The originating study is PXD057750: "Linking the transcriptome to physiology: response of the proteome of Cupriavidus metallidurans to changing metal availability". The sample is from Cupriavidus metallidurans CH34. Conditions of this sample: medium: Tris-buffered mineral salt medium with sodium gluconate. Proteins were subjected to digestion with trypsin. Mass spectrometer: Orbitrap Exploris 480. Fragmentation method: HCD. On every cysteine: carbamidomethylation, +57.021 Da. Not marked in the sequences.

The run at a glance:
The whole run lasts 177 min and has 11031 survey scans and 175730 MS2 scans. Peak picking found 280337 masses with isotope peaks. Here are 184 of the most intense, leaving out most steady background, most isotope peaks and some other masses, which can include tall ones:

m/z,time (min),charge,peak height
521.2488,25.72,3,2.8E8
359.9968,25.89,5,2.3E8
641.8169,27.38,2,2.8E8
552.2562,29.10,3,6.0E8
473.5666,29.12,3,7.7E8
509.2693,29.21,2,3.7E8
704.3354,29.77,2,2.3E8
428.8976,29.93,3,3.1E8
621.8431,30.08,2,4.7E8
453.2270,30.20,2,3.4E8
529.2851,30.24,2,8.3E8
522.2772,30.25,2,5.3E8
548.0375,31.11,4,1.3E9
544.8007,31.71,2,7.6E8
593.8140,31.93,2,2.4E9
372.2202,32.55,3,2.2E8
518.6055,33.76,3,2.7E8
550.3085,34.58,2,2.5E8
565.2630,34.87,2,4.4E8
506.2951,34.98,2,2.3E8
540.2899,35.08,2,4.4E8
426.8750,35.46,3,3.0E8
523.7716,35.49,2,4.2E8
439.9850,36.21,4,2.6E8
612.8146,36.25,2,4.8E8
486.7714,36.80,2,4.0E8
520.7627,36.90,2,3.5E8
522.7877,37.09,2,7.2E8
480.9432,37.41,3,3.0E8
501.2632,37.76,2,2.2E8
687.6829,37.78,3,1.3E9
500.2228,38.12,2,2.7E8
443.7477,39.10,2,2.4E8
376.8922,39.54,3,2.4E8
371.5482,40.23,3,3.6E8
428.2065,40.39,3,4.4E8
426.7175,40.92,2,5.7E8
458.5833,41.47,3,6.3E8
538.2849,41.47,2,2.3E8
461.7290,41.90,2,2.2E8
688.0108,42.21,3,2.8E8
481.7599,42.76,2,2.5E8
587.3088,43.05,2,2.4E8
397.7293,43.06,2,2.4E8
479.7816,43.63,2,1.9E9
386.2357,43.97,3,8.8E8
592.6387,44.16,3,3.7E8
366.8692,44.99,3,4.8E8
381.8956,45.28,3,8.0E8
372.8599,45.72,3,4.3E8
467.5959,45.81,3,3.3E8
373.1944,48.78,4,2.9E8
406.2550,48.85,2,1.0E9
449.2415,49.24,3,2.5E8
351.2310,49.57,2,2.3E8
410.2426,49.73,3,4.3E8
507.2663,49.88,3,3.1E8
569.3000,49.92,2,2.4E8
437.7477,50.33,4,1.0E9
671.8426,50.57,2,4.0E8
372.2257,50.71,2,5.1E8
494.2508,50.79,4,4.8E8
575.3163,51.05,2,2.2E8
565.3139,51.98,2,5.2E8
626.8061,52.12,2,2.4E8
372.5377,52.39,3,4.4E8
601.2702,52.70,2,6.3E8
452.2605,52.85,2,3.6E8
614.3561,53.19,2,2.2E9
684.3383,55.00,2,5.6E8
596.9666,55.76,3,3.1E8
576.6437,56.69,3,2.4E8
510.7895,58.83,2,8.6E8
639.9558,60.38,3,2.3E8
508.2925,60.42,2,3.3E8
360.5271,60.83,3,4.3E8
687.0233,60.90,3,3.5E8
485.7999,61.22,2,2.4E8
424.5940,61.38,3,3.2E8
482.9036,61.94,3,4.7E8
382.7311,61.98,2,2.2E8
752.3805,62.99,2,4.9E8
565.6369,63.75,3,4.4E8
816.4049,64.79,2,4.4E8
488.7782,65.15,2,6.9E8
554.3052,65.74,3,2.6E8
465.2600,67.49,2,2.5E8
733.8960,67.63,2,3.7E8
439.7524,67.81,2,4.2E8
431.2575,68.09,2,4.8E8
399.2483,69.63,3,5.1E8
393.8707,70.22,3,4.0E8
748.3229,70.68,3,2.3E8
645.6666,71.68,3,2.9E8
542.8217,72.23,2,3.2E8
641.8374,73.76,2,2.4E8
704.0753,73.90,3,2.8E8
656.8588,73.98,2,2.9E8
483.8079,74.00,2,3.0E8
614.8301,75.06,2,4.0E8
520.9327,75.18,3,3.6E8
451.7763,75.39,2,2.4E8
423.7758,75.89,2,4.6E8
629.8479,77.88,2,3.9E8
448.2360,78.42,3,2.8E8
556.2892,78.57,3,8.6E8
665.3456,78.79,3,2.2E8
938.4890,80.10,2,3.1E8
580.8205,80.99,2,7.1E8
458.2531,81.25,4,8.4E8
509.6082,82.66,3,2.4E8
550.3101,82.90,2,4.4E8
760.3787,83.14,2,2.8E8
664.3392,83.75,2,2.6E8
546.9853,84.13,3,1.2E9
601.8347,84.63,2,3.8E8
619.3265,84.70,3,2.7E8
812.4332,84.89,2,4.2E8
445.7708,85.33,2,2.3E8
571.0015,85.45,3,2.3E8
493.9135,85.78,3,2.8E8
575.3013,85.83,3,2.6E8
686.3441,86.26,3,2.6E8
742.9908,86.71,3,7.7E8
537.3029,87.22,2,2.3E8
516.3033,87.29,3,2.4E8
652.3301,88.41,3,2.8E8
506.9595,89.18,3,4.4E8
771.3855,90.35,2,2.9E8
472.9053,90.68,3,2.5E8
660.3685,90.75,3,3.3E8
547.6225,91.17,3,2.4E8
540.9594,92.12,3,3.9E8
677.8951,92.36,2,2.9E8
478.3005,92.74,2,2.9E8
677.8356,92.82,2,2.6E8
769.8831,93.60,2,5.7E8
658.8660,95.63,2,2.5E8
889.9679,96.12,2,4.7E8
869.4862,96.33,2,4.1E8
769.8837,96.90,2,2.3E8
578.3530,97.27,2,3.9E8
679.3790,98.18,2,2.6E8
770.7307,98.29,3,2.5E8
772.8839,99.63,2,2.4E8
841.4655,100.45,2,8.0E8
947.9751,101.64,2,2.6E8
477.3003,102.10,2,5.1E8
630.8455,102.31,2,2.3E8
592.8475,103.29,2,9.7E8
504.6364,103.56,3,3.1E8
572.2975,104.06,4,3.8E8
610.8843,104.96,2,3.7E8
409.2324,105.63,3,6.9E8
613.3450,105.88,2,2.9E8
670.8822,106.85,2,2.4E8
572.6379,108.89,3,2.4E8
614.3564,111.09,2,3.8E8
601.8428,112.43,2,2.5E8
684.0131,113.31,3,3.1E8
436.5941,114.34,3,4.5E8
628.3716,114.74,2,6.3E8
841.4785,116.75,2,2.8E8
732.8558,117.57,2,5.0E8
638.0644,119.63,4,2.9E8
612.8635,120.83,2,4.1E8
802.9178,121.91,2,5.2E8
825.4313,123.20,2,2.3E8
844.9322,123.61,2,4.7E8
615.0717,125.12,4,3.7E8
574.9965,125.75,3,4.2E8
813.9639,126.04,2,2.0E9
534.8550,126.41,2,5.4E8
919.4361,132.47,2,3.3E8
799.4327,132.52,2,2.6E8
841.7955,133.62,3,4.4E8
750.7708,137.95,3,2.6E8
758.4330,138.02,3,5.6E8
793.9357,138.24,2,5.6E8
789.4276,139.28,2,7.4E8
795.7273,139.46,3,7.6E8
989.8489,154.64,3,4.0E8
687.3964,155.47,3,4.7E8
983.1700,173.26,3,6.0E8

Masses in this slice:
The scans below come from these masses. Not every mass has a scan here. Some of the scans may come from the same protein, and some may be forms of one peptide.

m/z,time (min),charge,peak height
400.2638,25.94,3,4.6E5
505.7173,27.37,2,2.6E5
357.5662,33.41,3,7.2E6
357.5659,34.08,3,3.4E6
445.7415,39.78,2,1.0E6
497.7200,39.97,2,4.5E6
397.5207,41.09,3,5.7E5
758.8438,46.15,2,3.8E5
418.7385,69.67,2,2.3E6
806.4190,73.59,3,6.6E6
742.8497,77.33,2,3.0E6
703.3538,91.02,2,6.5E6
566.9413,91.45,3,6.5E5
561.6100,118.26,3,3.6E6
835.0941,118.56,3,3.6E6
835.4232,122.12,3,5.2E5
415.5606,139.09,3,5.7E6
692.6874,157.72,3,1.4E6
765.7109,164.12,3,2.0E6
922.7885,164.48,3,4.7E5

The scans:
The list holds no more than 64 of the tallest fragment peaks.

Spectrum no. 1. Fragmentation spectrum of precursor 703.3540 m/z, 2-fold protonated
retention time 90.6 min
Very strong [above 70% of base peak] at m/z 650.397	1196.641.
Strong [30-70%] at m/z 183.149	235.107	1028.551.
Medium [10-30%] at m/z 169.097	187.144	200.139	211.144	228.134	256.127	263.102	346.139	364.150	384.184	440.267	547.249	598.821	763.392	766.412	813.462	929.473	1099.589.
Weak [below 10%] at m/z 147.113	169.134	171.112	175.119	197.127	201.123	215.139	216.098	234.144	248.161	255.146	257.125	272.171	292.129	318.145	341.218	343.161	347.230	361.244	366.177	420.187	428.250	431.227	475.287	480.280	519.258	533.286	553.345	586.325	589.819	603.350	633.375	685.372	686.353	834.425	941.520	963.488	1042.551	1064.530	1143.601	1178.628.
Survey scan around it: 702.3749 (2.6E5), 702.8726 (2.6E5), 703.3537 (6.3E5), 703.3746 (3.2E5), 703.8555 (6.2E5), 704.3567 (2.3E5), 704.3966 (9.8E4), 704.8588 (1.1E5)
Peptide call: DFTLYYQQISK, 99%
From: Peptidase M16-like protein (Zn-dependent peptidase) (Rmet_0282, Q1LRQ8)
Assigned peaks: y1 +K = 147.113, y2 +S = 234.144, y3 +I = 347.230, y4 +Q = 475.287, y5 +Q = 603.350, y6 +Y = 766.412, y7 +Y = 929.473, y8 +L = 1042.551, y9 +T = 1143.601, b2 +DF = 263.102, b3 +T = 364.150, y5-NH3 = 586.325, b3-H2O = 346.139, a2 = 235.107, internal YQQ = 420.187

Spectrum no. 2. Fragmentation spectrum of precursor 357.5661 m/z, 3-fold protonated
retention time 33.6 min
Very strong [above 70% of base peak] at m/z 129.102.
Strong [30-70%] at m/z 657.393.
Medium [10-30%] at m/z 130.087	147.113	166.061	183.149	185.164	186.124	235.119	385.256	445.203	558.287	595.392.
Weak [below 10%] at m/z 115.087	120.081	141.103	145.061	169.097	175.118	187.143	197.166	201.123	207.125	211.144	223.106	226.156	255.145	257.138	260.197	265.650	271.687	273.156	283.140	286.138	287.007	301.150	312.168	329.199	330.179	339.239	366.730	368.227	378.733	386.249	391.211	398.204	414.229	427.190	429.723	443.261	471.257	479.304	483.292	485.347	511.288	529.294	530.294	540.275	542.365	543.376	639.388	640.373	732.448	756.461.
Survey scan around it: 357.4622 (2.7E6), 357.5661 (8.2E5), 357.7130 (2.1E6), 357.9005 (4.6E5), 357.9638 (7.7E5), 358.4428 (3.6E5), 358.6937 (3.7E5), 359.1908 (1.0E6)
Peptide call: LKPHPLPLR, 90%
From: Peptidase M16-like protein (Zn-dependent peptidase) (Rmet_0282, Q1LRQ8)
Assigned peaks: y1 +R = 175.118, y3 +PL = 385.256, y5 +PL = 595.392, y6 +H = 732.448, y6^2 = 366.730, y8^2 +KP = 479.304, b3 +LKP = 339.239, y3-NH3 = 368.227

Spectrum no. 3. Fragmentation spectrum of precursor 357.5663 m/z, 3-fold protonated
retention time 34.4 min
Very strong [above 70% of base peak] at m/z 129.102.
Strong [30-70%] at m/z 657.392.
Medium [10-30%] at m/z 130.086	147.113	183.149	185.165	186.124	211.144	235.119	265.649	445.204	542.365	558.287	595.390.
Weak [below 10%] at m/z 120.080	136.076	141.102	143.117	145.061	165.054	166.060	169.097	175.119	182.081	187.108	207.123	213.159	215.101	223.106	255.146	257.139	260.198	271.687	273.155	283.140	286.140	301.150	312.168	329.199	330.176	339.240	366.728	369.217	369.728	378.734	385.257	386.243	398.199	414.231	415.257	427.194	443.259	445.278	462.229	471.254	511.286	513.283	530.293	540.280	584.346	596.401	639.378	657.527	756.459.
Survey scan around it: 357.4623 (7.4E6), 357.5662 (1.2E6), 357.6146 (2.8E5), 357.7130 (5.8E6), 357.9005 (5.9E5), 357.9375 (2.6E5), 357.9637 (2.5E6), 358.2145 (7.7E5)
Same precursor as scan 2. Recurring here: that scan's b3, y1, y3, y5 and y6^2.
Peptide call: LKPHPLPLR, 90%
From: Peptidase M16-like protein (Zn-dependent peptidase) (Rmet_0282, Q1LRQ8)
Assigned peaks: y1 +R = 175.119, y3 +PL = 385.257, y5 +PL = 595.390, y6^2 +H = 366.728, y7^2 +P = 415.257, b3 +LKP = 339.240

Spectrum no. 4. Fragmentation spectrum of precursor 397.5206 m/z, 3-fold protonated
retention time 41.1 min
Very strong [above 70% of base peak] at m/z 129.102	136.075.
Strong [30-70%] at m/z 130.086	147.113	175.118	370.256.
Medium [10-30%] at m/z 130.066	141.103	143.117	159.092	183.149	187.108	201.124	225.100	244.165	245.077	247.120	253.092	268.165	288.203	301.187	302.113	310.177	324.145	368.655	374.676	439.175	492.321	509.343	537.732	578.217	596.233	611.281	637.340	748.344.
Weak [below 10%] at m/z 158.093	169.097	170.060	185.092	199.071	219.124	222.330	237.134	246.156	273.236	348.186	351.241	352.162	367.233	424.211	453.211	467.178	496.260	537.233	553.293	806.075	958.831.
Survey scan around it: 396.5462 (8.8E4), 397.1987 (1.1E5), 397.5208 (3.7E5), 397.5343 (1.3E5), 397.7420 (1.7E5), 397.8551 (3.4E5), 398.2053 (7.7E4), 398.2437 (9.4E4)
Peptide call: VEDVHDWYK, 99%
From: Peptidase M16-like protein (Zn-dependent peptidase) (Rmet_0282, Q1LRQ8)
Assigned peaks: y1 +K = 147.113, y2 +Y = 310.177, y3 +W = 496.260, y4 +D = 611.281, y5 +H = 748.344, y5^2 = 374.676, y6^2 +V = 424.211, y1-H2O = 129.102, y1-NH3 = 130.086, y8-H2O^2 = 537.233, y8-NH3^2 = 537.732, a2 = 201.124, internal DVH = 352.162, internal HDW = 439.175, imm. Y = 136.075, imm. W = 159.092

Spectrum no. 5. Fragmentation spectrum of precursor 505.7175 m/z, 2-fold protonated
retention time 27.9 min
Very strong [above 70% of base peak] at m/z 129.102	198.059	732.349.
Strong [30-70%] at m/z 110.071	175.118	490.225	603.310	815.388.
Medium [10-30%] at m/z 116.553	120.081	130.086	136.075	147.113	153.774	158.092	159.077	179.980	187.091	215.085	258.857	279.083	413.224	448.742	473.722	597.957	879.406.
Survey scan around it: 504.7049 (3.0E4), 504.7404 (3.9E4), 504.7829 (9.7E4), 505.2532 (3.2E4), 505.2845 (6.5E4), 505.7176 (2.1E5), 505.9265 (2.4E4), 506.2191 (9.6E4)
Peptide call: M(ox)MELEADR, 55%; alternatively MM(ox)ELEADR, 40%
From: Peptidase M16-like protein (Zn-dependent peptidase) (Rmet_0282, Q1LRQ8)
Assigned peaks (best match): y1 +R = 175.118, y4 +EAD = 490.225, y5 +L = 603.310, y6 +E = 732.349, b2 +M(ox)M = 279.083, y1-NH3 = 158.092, b2-CH4SO = 215.085, prec-CH4SO^2 = 473.722

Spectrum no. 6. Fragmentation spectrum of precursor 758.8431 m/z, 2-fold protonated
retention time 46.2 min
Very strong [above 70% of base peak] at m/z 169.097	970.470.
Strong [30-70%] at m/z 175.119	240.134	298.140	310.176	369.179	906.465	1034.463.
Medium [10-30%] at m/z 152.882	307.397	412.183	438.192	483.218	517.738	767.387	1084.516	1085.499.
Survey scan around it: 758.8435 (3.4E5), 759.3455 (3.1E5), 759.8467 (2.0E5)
Peptide call: APAENPYM(ox)VM(ox)AYK, 90%
From: Peptidase M16-like protein (Zn-dependent peptidase) (Rmet_0282, Q1LRQ8)
Assigned peaks: y2 +YK = 310.176, y8 = 1034.463, y8^2 = 517.738, b2 +AP = 169.097, b3 +A = 240.134, b4 +E = 369.179, b5 +N = 483.218, y8-CH4SO = 970.470, y9-CH4SO = 1084.516, internal PAE = 298.140, internal PAEN = 412.183

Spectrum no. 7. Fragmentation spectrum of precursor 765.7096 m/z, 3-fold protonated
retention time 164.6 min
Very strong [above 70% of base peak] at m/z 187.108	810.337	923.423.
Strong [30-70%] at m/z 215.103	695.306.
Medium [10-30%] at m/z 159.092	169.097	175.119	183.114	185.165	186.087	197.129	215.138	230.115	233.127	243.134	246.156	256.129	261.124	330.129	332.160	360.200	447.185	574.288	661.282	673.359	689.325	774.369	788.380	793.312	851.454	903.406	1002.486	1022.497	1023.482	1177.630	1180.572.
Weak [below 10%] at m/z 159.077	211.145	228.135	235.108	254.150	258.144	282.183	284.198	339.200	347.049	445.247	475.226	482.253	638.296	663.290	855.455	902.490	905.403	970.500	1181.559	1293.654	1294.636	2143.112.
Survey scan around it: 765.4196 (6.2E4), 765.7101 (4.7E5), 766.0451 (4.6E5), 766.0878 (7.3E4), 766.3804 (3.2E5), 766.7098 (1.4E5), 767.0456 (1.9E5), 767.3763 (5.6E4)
Peptide call: DVDPYALEVLSAVLN(deam)GYDNAR, 99%
From: Peptidase M16-like protein (Zn-dependent peptidase) (Rmet_0282, Q1LRQ8)
Assigned peaks: y1 +R = 175.119, y2 +A = 246.156, y3 +N = 360.200, y4 +D = 475.226, y5 +Y = 638.296, y6 +G = 695.306, y7 +N(deam) = 810.337, y8 +L = 923.423, y9 +V = 1022.497, y11 +SA = 1180.572, y12 +L = 1293.654, b2 +DV = 215.103, b3 +D = 330.129, b6 +PYA = 661.282, b7 +L = 774.369, b8 +E = 903.406, b9 +V = 1002.486, y7-NH3 = 793.312, y8-H2O = 905.403, a2 = 187.108, internal SA = 159.077, internal NA = 186.087, internal LE-CO = 215.138, internal PY-CO = 233.127, internal YA = 235.108, internal LE = 243.134, internal SAV = 258.144, internal PY = 261.124, internal AVL = 284.198, internal PYA = 332.160, internal PYAL = 445.247, internal DPYA = 447.185, internal PYALE = 574.288, internal PYALEV = 673.359

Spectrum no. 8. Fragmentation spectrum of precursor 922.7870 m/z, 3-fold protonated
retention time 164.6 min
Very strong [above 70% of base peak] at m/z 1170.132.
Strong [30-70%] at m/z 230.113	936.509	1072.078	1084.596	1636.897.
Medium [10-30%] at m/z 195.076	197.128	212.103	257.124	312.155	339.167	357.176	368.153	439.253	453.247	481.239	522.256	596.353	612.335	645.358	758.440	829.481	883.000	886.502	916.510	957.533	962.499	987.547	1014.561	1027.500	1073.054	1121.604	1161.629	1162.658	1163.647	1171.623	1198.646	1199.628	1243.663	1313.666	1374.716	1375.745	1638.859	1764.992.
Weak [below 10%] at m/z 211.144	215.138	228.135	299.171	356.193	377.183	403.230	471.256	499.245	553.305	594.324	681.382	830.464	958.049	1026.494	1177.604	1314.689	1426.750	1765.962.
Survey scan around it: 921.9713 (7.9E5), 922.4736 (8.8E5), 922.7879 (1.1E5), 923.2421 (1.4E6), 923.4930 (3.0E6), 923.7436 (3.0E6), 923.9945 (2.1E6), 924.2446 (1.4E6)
Peptide call: no confident match

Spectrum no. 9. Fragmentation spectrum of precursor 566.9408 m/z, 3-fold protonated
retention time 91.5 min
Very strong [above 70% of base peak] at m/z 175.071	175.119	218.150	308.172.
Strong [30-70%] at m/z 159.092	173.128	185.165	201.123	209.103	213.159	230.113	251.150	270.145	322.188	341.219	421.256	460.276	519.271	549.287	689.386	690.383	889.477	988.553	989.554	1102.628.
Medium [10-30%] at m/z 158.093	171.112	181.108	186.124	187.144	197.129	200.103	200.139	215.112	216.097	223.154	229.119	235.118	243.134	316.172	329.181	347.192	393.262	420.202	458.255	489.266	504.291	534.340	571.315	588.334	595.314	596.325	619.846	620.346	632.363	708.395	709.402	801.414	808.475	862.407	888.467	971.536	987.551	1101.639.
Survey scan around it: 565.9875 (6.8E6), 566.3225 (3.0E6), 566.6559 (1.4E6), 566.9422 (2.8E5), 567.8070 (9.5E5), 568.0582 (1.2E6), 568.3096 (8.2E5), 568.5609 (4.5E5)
Peptide call: HPVIGWM(ox)DDLVNMR, 99%
From: Peptidase M16-like protein (Zn-dependent peptidase) (Rmet_0282, Q1LRQ8)
Assigned peaks: y1 +R = 175.119, y3 +NM = 420.202, y4 +V = 519.271, y7 +DDL = 862.407, b2 +HP = 235.118, b5 +VIG = 504.291, y1-NH3 = 158.093, y5-NH3^2 = 308.172, b3-H2O = 316.172, imm. W = 159.092
Likely interfering peptide: SSLVAHLVAQTQLEAK [z=3] - b2 = 175.071, y2 = 218.150, y3 = 347.192, y4 = 460.276, y5 = 588.334, y6 = 689.386, y9 = 987.551

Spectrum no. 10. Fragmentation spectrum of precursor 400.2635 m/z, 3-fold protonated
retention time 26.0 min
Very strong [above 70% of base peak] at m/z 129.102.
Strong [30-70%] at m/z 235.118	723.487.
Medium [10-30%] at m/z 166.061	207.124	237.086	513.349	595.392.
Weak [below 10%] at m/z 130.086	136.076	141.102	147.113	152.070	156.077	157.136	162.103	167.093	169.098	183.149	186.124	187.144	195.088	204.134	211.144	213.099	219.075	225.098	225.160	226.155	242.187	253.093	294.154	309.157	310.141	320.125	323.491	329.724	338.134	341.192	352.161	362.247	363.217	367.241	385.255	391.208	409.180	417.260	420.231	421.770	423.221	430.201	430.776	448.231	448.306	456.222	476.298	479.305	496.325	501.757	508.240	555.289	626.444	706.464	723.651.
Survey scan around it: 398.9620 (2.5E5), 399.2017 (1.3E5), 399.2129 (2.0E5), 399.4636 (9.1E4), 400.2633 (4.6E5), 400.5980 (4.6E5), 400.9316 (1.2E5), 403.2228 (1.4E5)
Relative to scan 3, this peptide measures about 128.09 Da heavier. Shifted by that mass, divided by the ion's charge: that scan's y3 to 513.349 (y4 here), y5 to 723.487 (y6 here), y6^2 to 430.776 (y7^2 here), y7^2 to 479.305 (y8^2 here).
Peptide call: LKPHPLPLRK, 99%
From: Peptidase M16-like protein (Zn-dependent peptidase) (Rmet_0282, Q1LRQ8)
Assigned peaks: y1 +K = 147.113, y4 +PLR = 513.349, y6 +PL = 723.487, y6^2 = 362.247, y7^2 +H = 430.776, y8^2 +P = 479.305, b2 +LK = 242.187, b4 +PH = 476.298, y1-H2O = 129.102, y1-NH3 = 130.086, y4-NH3 = 496.325, y6-NH3 = 706.464, b2-NH3 = 225.160, a4 = 448.306

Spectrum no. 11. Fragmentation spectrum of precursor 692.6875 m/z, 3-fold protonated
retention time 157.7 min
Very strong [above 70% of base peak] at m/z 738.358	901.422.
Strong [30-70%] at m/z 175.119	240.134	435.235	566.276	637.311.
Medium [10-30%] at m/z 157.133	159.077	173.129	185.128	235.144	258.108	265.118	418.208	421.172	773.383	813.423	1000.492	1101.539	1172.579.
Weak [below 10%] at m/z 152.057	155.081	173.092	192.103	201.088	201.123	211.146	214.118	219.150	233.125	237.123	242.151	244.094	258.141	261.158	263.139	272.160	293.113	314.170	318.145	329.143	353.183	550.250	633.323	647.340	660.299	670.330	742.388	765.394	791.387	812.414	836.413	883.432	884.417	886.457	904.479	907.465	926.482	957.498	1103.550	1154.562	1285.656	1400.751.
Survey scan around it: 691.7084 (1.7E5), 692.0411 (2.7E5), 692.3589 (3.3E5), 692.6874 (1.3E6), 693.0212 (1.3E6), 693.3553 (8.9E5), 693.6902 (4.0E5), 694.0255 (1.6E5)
Peptide call: GTVYEQLLATVYTAMPYR, 99%
From: Peptidase M16-like protein (Zn-dependent peptidase) (Rmet_0282, Q1LRQ8)
Assigned peaks: y1 +R = 175.119, y3 +PY = 435.235, y4 +M = 566.276, y5 +A = 637.311, y6 +T = 738.358, y7 +Y = 901.422, y8 +V = 1000.492, y9 +T = 1101.539, y10 +A = 1172.579, y11 +L = 1285.656, b2 +GT = 159.077, b3 +V = 258.141, b5 +YE = 550.250, b7 +QL = 791.387, b8 +L = 904.479, y3-NH3 = 418.208, y10-H2O = 1154.562, b3-H2O = 240.134, b6-H2O = 660.299, b7-H2O = 773.383, b8-H2O = 886.457, b9-H2O = 957.498, internal AT-H2O = 155.081, internal LA-CO = 157.133, internal AT = 173.092, internal TV-CO = 173.129, internal LA = 185.128, internal TV = 201.123, internal VY-CO = 235.144, internal YT-CO = 237.123, internal QL = 242.151, internal EQ = 258.108, internal VY = 263.139, internal YT = 265.118, internal ATV = 272.160, internal YE = 293.113, internal YEQ = 421.172

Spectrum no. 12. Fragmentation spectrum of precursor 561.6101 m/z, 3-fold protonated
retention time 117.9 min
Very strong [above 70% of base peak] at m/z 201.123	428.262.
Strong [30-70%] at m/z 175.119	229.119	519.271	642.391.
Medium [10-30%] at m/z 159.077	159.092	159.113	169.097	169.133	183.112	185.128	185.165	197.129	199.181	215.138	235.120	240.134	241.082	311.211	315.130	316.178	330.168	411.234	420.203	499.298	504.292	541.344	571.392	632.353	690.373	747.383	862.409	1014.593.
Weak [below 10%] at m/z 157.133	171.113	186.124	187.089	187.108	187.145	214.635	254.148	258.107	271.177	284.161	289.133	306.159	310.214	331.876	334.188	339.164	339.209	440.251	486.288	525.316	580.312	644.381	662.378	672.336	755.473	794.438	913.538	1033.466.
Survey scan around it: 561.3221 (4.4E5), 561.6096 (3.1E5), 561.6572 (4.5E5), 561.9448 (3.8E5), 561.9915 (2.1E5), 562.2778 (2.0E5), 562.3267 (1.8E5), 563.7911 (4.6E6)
Relative to scan 9, this peptide measures about 15.99 Da lighter. Recurring here: that scan's b2, b5, y1, y3, y4 and y7.
Peptide call: HPVIGWMDDLVNMR, 99%
From: Peptidase M16-like protein (Zn-dependent peptidase) (Rmet_0282, Q1LRQ8)
Assigned peaks: y1 +R = 175.119, y2 +M = 306.159, y3 +N = 420.203, y4 +V = 519.271, y5 +L = 632.353, y6 +D = 747.383, y7 +D = 862.409, b2 +HP = 235.120, b3 +V = 334.188, b5 +IG = 504.292, b6 +W = 690.373, y2-NH3 = 289.133, b3-H2O = 316.178, b9-H2O = 1033.466, a6 = 662.378, internal PVI = 310.214, imm. W = 159.092
Likely interfering peptide: DLTPAAVTGTLTIPVGR [z=3] - b2 = 229.119, b3 = 330.168, y4 = 428.262, y5 = 541.344, y6 = 642.391, y7 = 755.473, y10 = 1014.593

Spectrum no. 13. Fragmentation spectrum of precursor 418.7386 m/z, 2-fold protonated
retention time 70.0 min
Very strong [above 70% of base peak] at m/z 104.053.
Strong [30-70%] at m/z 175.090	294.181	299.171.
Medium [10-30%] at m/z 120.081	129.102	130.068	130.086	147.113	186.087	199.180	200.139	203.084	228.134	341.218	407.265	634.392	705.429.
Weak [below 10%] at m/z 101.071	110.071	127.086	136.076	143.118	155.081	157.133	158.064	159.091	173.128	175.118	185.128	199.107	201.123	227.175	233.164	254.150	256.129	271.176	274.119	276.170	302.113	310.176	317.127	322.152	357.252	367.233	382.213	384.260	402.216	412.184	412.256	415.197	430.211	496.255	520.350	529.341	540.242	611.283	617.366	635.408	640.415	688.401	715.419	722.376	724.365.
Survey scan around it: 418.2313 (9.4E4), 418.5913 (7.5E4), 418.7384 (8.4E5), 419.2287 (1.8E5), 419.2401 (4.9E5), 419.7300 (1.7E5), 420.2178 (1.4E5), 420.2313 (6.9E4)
Peptide call: MANLIFK, 99%
From: Peptidase M16-like protein (Zn-dependent peptidase) (Rmet_0282, Q1LRQ8)
Assigned peaks: y1 +K = 147.113, y2 +F = 294.181, y3 +I = 407.265, y4 +L = 520.350, y5 +N = 634.392, y6 +A = 705.429, b2 +MA = 203.084, b3 +N = 317.127, b4 +L = 430.211, y1-H2O = 129.102, y1-NH3 = 130.086, y2-H2O = 276.170, y5-NH3 = 617.366, y6-NH3 = 688.401, a2 = 175.090, a4 = 402.216, internal AN = 186.087, internal LI-CO = 199.180, internal NL-CO = 200.139, internal LI = 227.175, internal NL = 228.134, internal ANL = 299.171, internal NLI = 341.218, internal ANLI = 412.256, imm. M = 104.053, imm. F = 120.081

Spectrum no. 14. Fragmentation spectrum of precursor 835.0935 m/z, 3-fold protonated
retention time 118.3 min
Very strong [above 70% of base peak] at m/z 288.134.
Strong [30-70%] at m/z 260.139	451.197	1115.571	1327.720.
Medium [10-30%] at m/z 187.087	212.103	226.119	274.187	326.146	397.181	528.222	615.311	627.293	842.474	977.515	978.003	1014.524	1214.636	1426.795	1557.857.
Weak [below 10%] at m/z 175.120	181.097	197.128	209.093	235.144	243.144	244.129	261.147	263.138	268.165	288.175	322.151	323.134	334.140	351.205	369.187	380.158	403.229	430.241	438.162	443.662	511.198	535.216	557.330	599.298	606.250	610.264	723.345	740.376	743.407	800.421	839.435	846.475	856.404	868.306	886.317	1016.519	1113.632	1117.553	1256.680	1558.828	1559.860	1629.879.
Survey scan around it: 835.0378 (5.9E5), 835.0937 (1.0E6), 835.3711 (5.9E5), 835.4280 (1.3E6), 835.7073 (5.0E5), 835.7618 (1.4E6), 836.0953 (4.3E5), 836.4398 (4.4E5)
Peptide call: TWYVPNNAMVIVTGDVKPDEVR, 99%
From: Peptidase M16-like protein (Zn-dependent peptidase) (Rmet_0282, Q1LRQ8)
Assigned peaks: y1 +R = 175.120, y2 +V = 274.187, y3 +E = 403.229, y5 +PD = 615.311, y6 +K = 743.407, y7 +V = 842.474, y9 +GD = 1014.524, y10 +T = 1115.571, y11 +V = 1214.636, y12 +I = 1327.720, y13 +V = 1426.795, y14 +M = 1557.857, y18^2 = 977.515, b2 +TW = 288.134, b3 +Y = 451.197, a2 = 260.139, internal VP = 197.128, internal PN = 212.103, internal YV-CO = 235.144, internal YV = 263.138, internal PNN = 326.146, internal PNNA = 397.181, internal PNNAM = 528.222, internal PNNAMV = 627.293

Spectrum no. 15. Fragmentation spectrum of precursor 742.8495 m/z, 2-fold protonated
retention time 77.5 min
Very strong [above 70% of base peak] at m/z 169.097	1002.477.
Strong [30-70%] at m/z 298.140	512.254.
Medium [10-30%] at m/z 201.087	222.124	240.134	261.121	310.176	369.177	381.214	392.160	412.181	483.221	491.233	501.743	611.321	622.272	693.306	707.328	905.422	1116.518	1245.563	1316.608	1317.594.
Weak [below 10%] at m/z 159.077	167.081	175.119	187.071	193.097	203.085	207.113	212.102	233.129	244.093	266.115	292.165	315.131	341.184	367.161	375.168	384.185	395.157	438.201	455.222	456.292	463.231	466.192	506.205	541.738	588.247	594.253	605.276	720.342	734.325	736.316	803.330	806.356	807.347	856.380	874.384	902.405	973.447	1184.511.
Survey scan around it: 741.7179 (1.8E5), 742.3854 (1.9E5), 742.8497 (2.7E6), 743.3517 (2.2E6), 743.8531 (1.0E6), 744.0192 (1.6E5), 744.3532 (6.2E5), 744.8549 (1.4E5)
Relative to scan 6, the neutral mass is about 31.99 Da lighter. The peaks in common include that scan's b2, b3, b4, b5 and y2. Shifted by that mass, divided by the ion's charge: that scan's y8 to 1002.477, y8^2 to 501.743.
Peptide call: APAENPYMVMAYK, 99%
From: Peptidase M16-like protein (Zn-dependent peptidase) (Rmet_0282, Q1LRQ8)
Assigned peaks: y2 +YK = 310.176, y3 +A = 381.214, y4 +M = 512.254, y5 +V = 611.321, y7 +YM = 905.422, y8 +P = 1002.477, y8^2 = 501.743, y9 +N = 1116.518, y10 +E = 1245.563, y11 +A = 1316.608, y12^2 +P = 707.328, b2 +AP = 169.097, b3 +A = 240.134, b4 +E = 369.177, b5 +N = 483.221, b8 +PYM = 874.384, b9 +V = 973.447, y2-H2O = 292.165, b3-H2O = 222.124, b5-NH3 = 466.192, a4 = 341.184, a5 = 455.222, prec-NH3^2 = 734.325, internal AE = 201.087, internal MA = 203.085, internal NP = 212.102, internal PY-CO = 233.129, internal EN = 244.093, internal PY = 261.121, internal PAE = 298.140, internal AEN = 315.131, internal NPY = 375.168, internal PYM = 392.160, internal PAEN = 412.181, internal PYMV = 491.233, internal NPYM = 506.205, internal PYMVM = 622.272, internal PYMVMA = 693.306

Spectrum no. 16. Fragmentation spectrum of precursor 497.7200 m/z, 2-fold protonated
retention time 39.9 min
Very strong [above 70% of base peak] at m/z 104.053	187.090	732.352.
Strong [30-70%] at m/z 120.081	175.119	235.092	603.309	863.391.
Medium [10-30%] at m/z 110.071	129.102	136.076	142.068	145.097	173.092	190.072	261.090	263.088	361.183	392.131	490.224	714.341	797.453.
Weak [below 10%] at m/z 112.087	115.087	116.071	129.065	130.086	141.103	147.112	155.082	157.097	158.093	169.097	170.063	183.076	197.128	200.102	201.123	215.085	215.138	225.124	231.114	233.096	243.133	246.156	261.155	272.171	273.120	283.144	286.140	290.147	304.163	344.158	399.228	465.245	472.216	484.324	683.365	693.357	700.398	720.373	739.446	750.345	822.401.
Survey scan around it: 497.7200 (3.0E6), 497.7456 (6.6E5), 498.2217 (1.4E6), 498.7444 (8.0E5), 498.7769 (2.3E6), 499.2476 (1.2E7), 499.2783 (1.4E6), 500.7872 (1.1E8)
Peptide call: MMELEADR, 99%
From: Peptidase M16-like protein (Zn-dependent peptidase) (Rmet_0282, Q1LRQ8)
Assigned peaks: y1 +R = 175.119, y2 +D = 290.147, y3 +A = 361.183, y4 +E = 490.224, y5 +L = 603.309, y6 +E = 732.352, y7 +M = 863.391, b2 +MM = 263.088, b3 +E = 392.131, y1-NH3 = 158.093, y2-NH3 = 273.120, y3-NH3 = 344.158, y4-H2O = 472.216, y6-H2O = 714.341, a2 = 235.092, internal EL-CO = 215.138, internal EL-H2O = 225.124, internal ME-CO = 233.096, internal EL = 243.133, internal ME = 261.090, imm. M = 104.053, imm. R-NH3 = 112.087

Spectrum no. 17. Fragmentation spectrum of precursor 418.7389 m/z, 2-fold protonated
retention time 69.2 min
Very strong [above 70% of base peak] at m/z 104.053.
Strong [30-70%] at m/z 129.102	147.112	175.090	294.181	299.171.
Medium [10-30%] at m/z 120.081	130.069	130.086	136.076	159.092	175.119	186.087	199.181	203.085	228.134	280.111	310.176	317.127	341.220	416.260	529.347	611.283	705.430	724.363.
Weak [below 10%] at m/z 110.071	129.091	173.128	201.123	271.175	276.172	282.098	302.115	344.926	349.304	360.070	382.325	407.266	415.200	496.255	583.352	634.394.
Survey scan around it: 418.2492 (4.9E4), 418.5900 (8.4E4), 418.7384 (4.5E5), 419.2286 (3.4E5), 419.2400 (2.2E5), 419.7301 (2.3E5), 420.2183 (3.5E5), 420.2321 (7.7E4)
The same precursor as scan 13. Recurring here: that scan's b2, b3, y1, y2, y3, y5 and y6.
Peptide call: MANLIFK, 99%
From: Peptidase M16-like protein (Zn-dependent peptidase) (Rmet_0282, Q1LRQ8)
Assigned peaks: y1 +K = 147.112, y2 +F = 294.181, y3 +I = 407.266, y5 +NL = 634.394, y6 +A = 705.430, b2 +MA = 203.085, b3 +N = 317.127, y1-H2O = 129.102, y1-NH3 = 130.086, y2-H2O = 276.172, a2 = 175.090, internal AN = 186.087, internal NL = 228.134, internal ANL = 299.171, internal NLI = 341.220, imm. M = 104.053, imm. F = 120.081

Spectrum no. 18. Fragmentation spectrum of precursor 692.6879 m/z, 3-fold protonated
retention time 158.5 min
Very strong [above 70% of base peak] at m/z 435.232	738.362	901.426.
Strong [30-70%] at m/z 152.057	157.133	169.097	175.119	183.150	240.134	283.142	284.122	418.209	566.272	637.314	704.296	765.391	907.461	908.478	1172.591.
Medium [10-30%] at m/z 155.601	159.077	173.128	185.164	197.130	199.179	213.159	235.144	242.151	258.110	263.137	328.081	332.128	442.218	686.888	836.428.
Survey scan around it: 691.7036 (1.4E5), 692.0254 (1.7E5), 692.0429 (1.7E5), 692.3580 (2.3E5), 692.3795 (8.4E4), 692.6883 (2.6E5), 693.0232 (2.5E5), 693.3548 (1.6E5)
The same precursor as scan 11. Recurring here: that scan's b2, y1, y3, y4, y5, y6, y7 and y10.
Peptide call: GTVYEQLLATVYTAMPYR, 90%
From: Peptidase M16-like protein (Zn-dependent peptidase) (Rmet_0282, Q1LRQ8)
Assigned peaks: y1 +R = 175.119, y3 +PY = 435.232, y4 +M = 566.272, y5 +A = 637.314, y6 +T = 738.362, y7 +Y = 901.426, y10 +ATV = 1172.591, b2 +GT = 159.077, y3-NH3 = 418.209, y7-H2O^2 = 442.218, b3-H2O = 240.134, internal VY-CO = 235.144, internal QL = 242.151, internal EQ = 258.110, internal VY = 263.137

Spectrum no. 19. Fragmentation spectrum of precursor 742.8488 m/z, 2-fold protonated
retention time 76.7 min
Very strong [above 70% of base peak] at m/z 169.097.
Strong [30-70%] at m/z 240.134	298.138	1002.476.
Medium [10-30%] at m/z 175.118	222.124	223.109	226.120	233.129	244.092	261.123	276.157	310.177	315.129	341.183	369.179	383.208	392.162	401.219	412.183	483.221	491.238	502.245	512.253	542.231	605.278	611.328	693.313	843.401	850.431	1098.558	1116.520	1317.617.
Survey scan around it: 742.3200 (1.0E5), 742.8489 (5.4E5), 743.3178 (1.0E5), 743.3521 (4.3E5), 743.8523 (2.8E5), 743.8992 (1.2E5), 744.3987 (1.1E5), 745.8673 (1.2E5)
The same precursor as scan 15. Recurring here: scan 15's b3, b4, b5, y2, y4, y5, y8 and y9.
Peptide call: APAENPYMVMAYK, 99%
From: Peptidase M16-like protein (Zn-dependent peptidase) (Rmet_0282, Q1LRQ8)
Assigned peaks: y2 +YK = 310.177, y4 +MA = 512.253, y5 +V = 611.328, y8 +PYM = 1002.476, y9 +N = 1116.520, b2 +AP = 169.097, b3 +A = 240.134, b4 +E = 369.179, b5 +N = 483.221, b3-H2O = 222.124, a4 = 341.183, internal PY-CO = 233.129, internal EN = 244.092, internal PY = 261.123, internal PAE = 298.138, internal AEN = 315.129, internal PYM = 392.162, internal PAEN = 412.183, internal PYMVMA = 693.313

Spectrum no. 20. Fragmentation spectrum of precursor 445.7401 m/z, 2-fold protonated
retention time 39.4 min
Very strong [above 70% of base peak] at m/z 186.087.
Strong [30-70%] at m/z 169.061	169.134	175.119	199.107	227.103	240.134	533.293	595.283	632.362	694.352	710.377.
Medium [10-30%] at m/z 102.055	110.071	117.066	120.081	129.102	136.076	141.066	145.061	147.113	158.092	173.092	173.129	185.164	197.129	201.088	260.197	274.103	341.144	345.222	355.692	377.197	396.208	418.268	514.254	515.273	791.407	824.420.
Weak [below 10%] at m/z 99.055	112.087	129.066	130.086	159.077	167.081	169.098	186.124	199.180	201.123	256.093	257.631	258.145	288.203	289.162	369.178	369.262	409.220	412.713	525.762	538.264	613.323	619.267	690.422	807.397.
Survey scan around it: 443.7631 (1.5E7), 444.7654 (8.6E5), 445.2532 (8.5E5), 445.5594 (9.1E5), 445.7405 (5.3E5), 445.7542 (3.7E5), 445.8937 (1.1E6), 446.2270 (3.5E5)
Peptide call: VPVGEFSR, 99%
From: Peptidase M16-like protein (Zn-dependent peptidase) (Rmet_0282, Q1LRQ8)
Assigned peaks: y1 +R = 175.119, y3 +FS = 409.220, y4 +E = 538.264, y5 +G = 595.283, y6 +V = 694.352, y7 +P = 791.407, y7^2 = 396.208, b2 +VP = 197.129, y1-NH3 = 158.092, a2 = 169.134, imm. E = 102.055, imm. R-NH3 = 112.087, imm. F = 120.081

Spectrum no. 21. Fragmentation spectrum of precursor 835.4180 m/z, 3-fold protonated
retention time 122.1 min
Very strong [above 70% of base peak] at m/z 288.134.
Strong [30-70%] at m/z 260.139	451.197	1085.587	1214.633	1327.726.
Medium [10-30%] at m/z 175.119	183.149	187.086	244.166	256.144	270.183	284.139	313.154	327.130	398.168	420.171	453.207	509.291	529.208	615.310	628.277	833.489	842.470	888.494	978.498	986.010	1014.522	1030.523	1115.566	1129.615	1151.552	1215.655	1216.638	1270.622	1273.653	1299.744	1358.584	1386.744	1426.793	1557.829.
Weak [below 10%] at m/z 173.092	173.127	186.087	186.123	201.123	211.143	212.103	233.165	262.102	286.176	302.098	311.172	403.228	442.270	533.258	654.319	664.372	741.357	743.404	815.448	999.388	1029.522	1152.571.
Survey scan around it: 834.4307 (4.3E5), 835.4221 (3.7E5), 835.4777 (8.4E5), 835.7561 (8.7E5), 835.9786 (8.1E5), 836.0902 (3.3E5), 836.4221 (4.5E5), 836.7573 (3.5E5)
Compared with scan 14, this peptide measures about 0.97 Da heavier. Shared peaks include scan 14's y6, y7, y9, y10, y11, y12, y13 and y14.
Peptide call: TWYVPNN(deam)AMVIVTGDVKPDEVR, 50%; alternatively TWYVPN(deam)NAMVIVTGDVKPDEVR, 35%
From: Peptidase M16-like protein (Zn-dependent peptidase) (Rmet_0282, Q1LRQ8)
Assigned peaks (best match): y1 +R = 175.119, y3 +EV = 403.228, y5 +PD = 615.310, y6 +K = 743.404, y7 +V = 842.470, y9 +GD = 1014.522, y10 +T = 1115.566, y11 +V = 1214.633, y12 +I = 1327.726, y12^2 = 664.372, y13 +V = 1426.793, y14 +M = 1557.829, b2 +TW = 288.134, b3 +Y = 451.197, a2 = 260.139, internal VPN = 311.172, internal PNN(deam) = 327.130, internal PNN(deam)A = 398.168, internal PNN(deam)AM = 529.208, internal PNN(deam)AMV = 628.277

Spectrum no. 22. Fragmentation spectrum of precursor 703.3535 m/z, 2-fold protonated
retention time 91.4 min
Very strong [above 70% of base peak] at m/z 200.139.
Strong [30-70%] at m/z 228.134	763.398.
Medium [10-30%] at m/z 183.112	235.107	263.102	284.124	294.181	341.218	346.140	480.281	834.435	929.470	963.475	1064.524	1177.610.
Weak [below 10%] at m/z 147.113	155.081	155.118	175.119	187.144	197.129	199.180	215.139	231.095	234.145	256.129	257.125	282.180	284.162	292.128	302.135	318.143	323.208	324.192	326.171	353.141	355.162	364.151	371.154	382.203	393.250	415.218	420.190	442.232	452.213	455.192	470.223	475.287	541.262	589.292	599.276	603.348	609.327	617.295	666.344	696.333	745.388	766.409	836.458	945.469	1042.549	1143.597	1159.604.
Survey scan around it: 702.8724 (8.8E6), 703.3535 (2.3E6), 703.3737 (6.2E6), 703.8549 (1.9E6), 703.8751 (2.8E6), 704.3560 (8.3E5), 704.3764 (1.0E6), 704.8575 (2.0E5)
The same precursor as scan 1. Shared peaks include that scan's y1, y2, y4, y5, y6, y7, y8 and y9.
Peptide call: DFTLYYQQISK, 99%
From: Peptidase M16-like protein (Zn-dependent peptidase) (Rmet_0282, Q1LRQ8)
Assigned peaks: y1 +K = 147.113, y2 +S = 234.145, y4 +QI = 475.287, y5 +Q = 603.348, y6 +Y = 766.409, y7 +Y = 929.470, y8 +L = 1042.549, y9 +T = 1143.597, b2 +DF = 263.102, b3 +T = 364.151, b3-H2O = 346.140, a2 = 235.107
Likely interfering peptide: NLLTEAPGESVFK [z=2] - b2 = 228.134, y2 = 294.181, b3 = 341.218, y3 = 393.250, y4 = 480.281, y5 = 609.327, y6 = 666.344, y7 = 763.398, y8 = 834.435, y9 = 963.475, y10 = 1064.524, y11 = 1177.610

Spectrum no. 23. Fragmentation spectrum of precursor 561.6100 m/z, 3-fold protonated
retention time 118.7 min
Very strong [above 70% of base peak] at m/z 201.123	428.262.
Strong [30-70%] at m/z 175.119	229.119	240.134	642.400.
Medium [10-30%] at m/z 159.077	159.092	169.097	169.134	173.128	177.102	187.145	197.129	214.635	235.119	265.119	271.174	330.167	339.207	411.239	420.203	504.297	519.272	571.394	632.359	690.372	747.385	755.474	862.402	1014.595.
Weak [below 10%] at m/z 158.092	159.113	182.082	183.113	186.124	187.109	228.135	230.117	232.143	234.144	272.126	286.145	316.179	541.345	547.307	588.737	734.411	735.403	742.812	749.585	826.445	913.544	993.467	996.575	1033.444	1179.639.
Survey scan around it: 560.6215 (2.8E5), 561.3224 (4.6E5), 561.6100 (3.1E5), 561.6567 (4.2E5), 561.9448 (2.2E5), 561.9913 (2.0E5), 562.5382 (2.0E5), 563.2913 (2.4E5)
Same precursor as scan 12. Recurring here: that scan's b5, b6, y1, y3, y4, y5, y6 and y7.
Peptide call: HPVIGWMDDLVNMR, 99%
From: Peptidase M16-like protein (Zn-dependent peptidase) (Rmet_0282, Q1LRQ8)
Assigned peaks: y1 +R = 175.119, y3 +NM = 420.203, y4 +V = 519.272, y5 +L = 632.359, y6 +D = 747.385, y7 +D = 862.402, y8 +M = 993.467, b2 +HP = 235.119, b5 +VIG = 504.297, b6 +W = 690.372, y1-NH3 = 158.092, b3-H2O = 316.179, b9-H2O = 1033.444, imm. W = 159.092

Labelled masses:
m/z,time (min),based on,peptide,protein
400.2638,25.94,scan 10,LKPHPLPLRK,Peptidase M16-like protein (Zn-dependent peptidase) (Q1LRQ8)
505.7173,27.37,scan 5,M(ox)MELEADR (site uncertain),Peptidase M16-like protein (Zn-dependent peptidase) (Q1LRQ8)
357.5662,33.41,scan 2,LKPHPLPLR,Peptidase M16-like protein (Zn-dependent peptidase) (Q1LRQ8)
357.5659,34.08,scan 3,LKPHPLPLR,Peptidase M16-like protein (Zn-dependent peptidase) (Q1LRQ8)
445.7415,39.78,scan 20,VPVGEFSR,Peptidase M16-like protein (Zn-dependent peptidase) (Q1LRQ8)
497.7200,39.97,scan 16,MMELEADR,Peptidase M16-like protein (Zn-dependent peptidase) (Q1LRQ8)
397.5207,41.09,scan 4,VEDVHDWYK,Peptidase M16-like protein (Zn-dependent peptidase) (Q1LRQ8)
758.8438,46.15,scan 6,APAENPYM(ox)VM(ox)AYK,Peptidase M16-like protein (Zn-dependent peptidase) (Q1LRQ8)
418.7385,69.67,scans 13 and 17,MANLIFK,Peptidase M16-like protein (Zn-dependent peptidase) (Q1LRQ8)
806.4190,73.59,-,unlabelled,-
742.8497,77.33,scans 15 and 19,APAENPYMVMAYK,Peptidase M16-like protein (Zn-dependent peptidase) (Q1LRQ8)
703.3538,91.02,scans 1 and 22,DFTLYYQQISK,Peptidase M16-like protein (Zn-dependent peptidase) (Q1LRQ8)
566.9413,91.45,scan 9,HPVIGWM(ox)DDLVNMR,Peptidase M16-like protein (Zn-dependent peptidase) (Q1LRQ8)
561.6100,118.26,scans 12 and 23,HPVIGWMDDLVNMR,Peptidase M16-like protein (Zn-dependent peptidase) (Q1LRQ8)
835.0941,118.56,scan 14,TWYVPNNAMVIVTGDVKPDEVR,Peptidase M16-like protein (Zn-dependent peptidase) (Q1LRQ8)
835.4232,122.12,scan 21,TWYVPNN(deam)AMVIVTGDVKPDEVR (uncertain),Peptidase M16-like protein (Zn-dependent peptidase) (Q1LRQ8)
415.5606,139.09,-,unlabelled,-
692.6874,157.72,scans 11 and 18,GTVYEQLLATVYTAMPYR,Peptidase M16-like protein (Zn-dependent peptidase) (Q1LRQ8)
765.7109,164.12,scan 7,DVDPYALEVLSAVLN(deam)GYDNAR,Peptidase M16-like protein (Zn-dependent peptidase) (Q1LRQ8)
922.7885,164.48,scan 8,unlabelled,-

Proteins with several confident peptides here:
- Scans 1, 2, 3, 4, 5, 6, 7, 9, 10, 11, 12, 13, 14, 15, 16, 17, 18, 19, 20, 21, 22 and 23: 12 peptides of Peptidase M16-like protein (Zn-dependent peptidase) (Rmet_0282, Q1LRQ8). These scans cover residues 130-137, 153-163, 169-183, 208-270, 280-289, 306-318 and 328-348 of its 504 residues.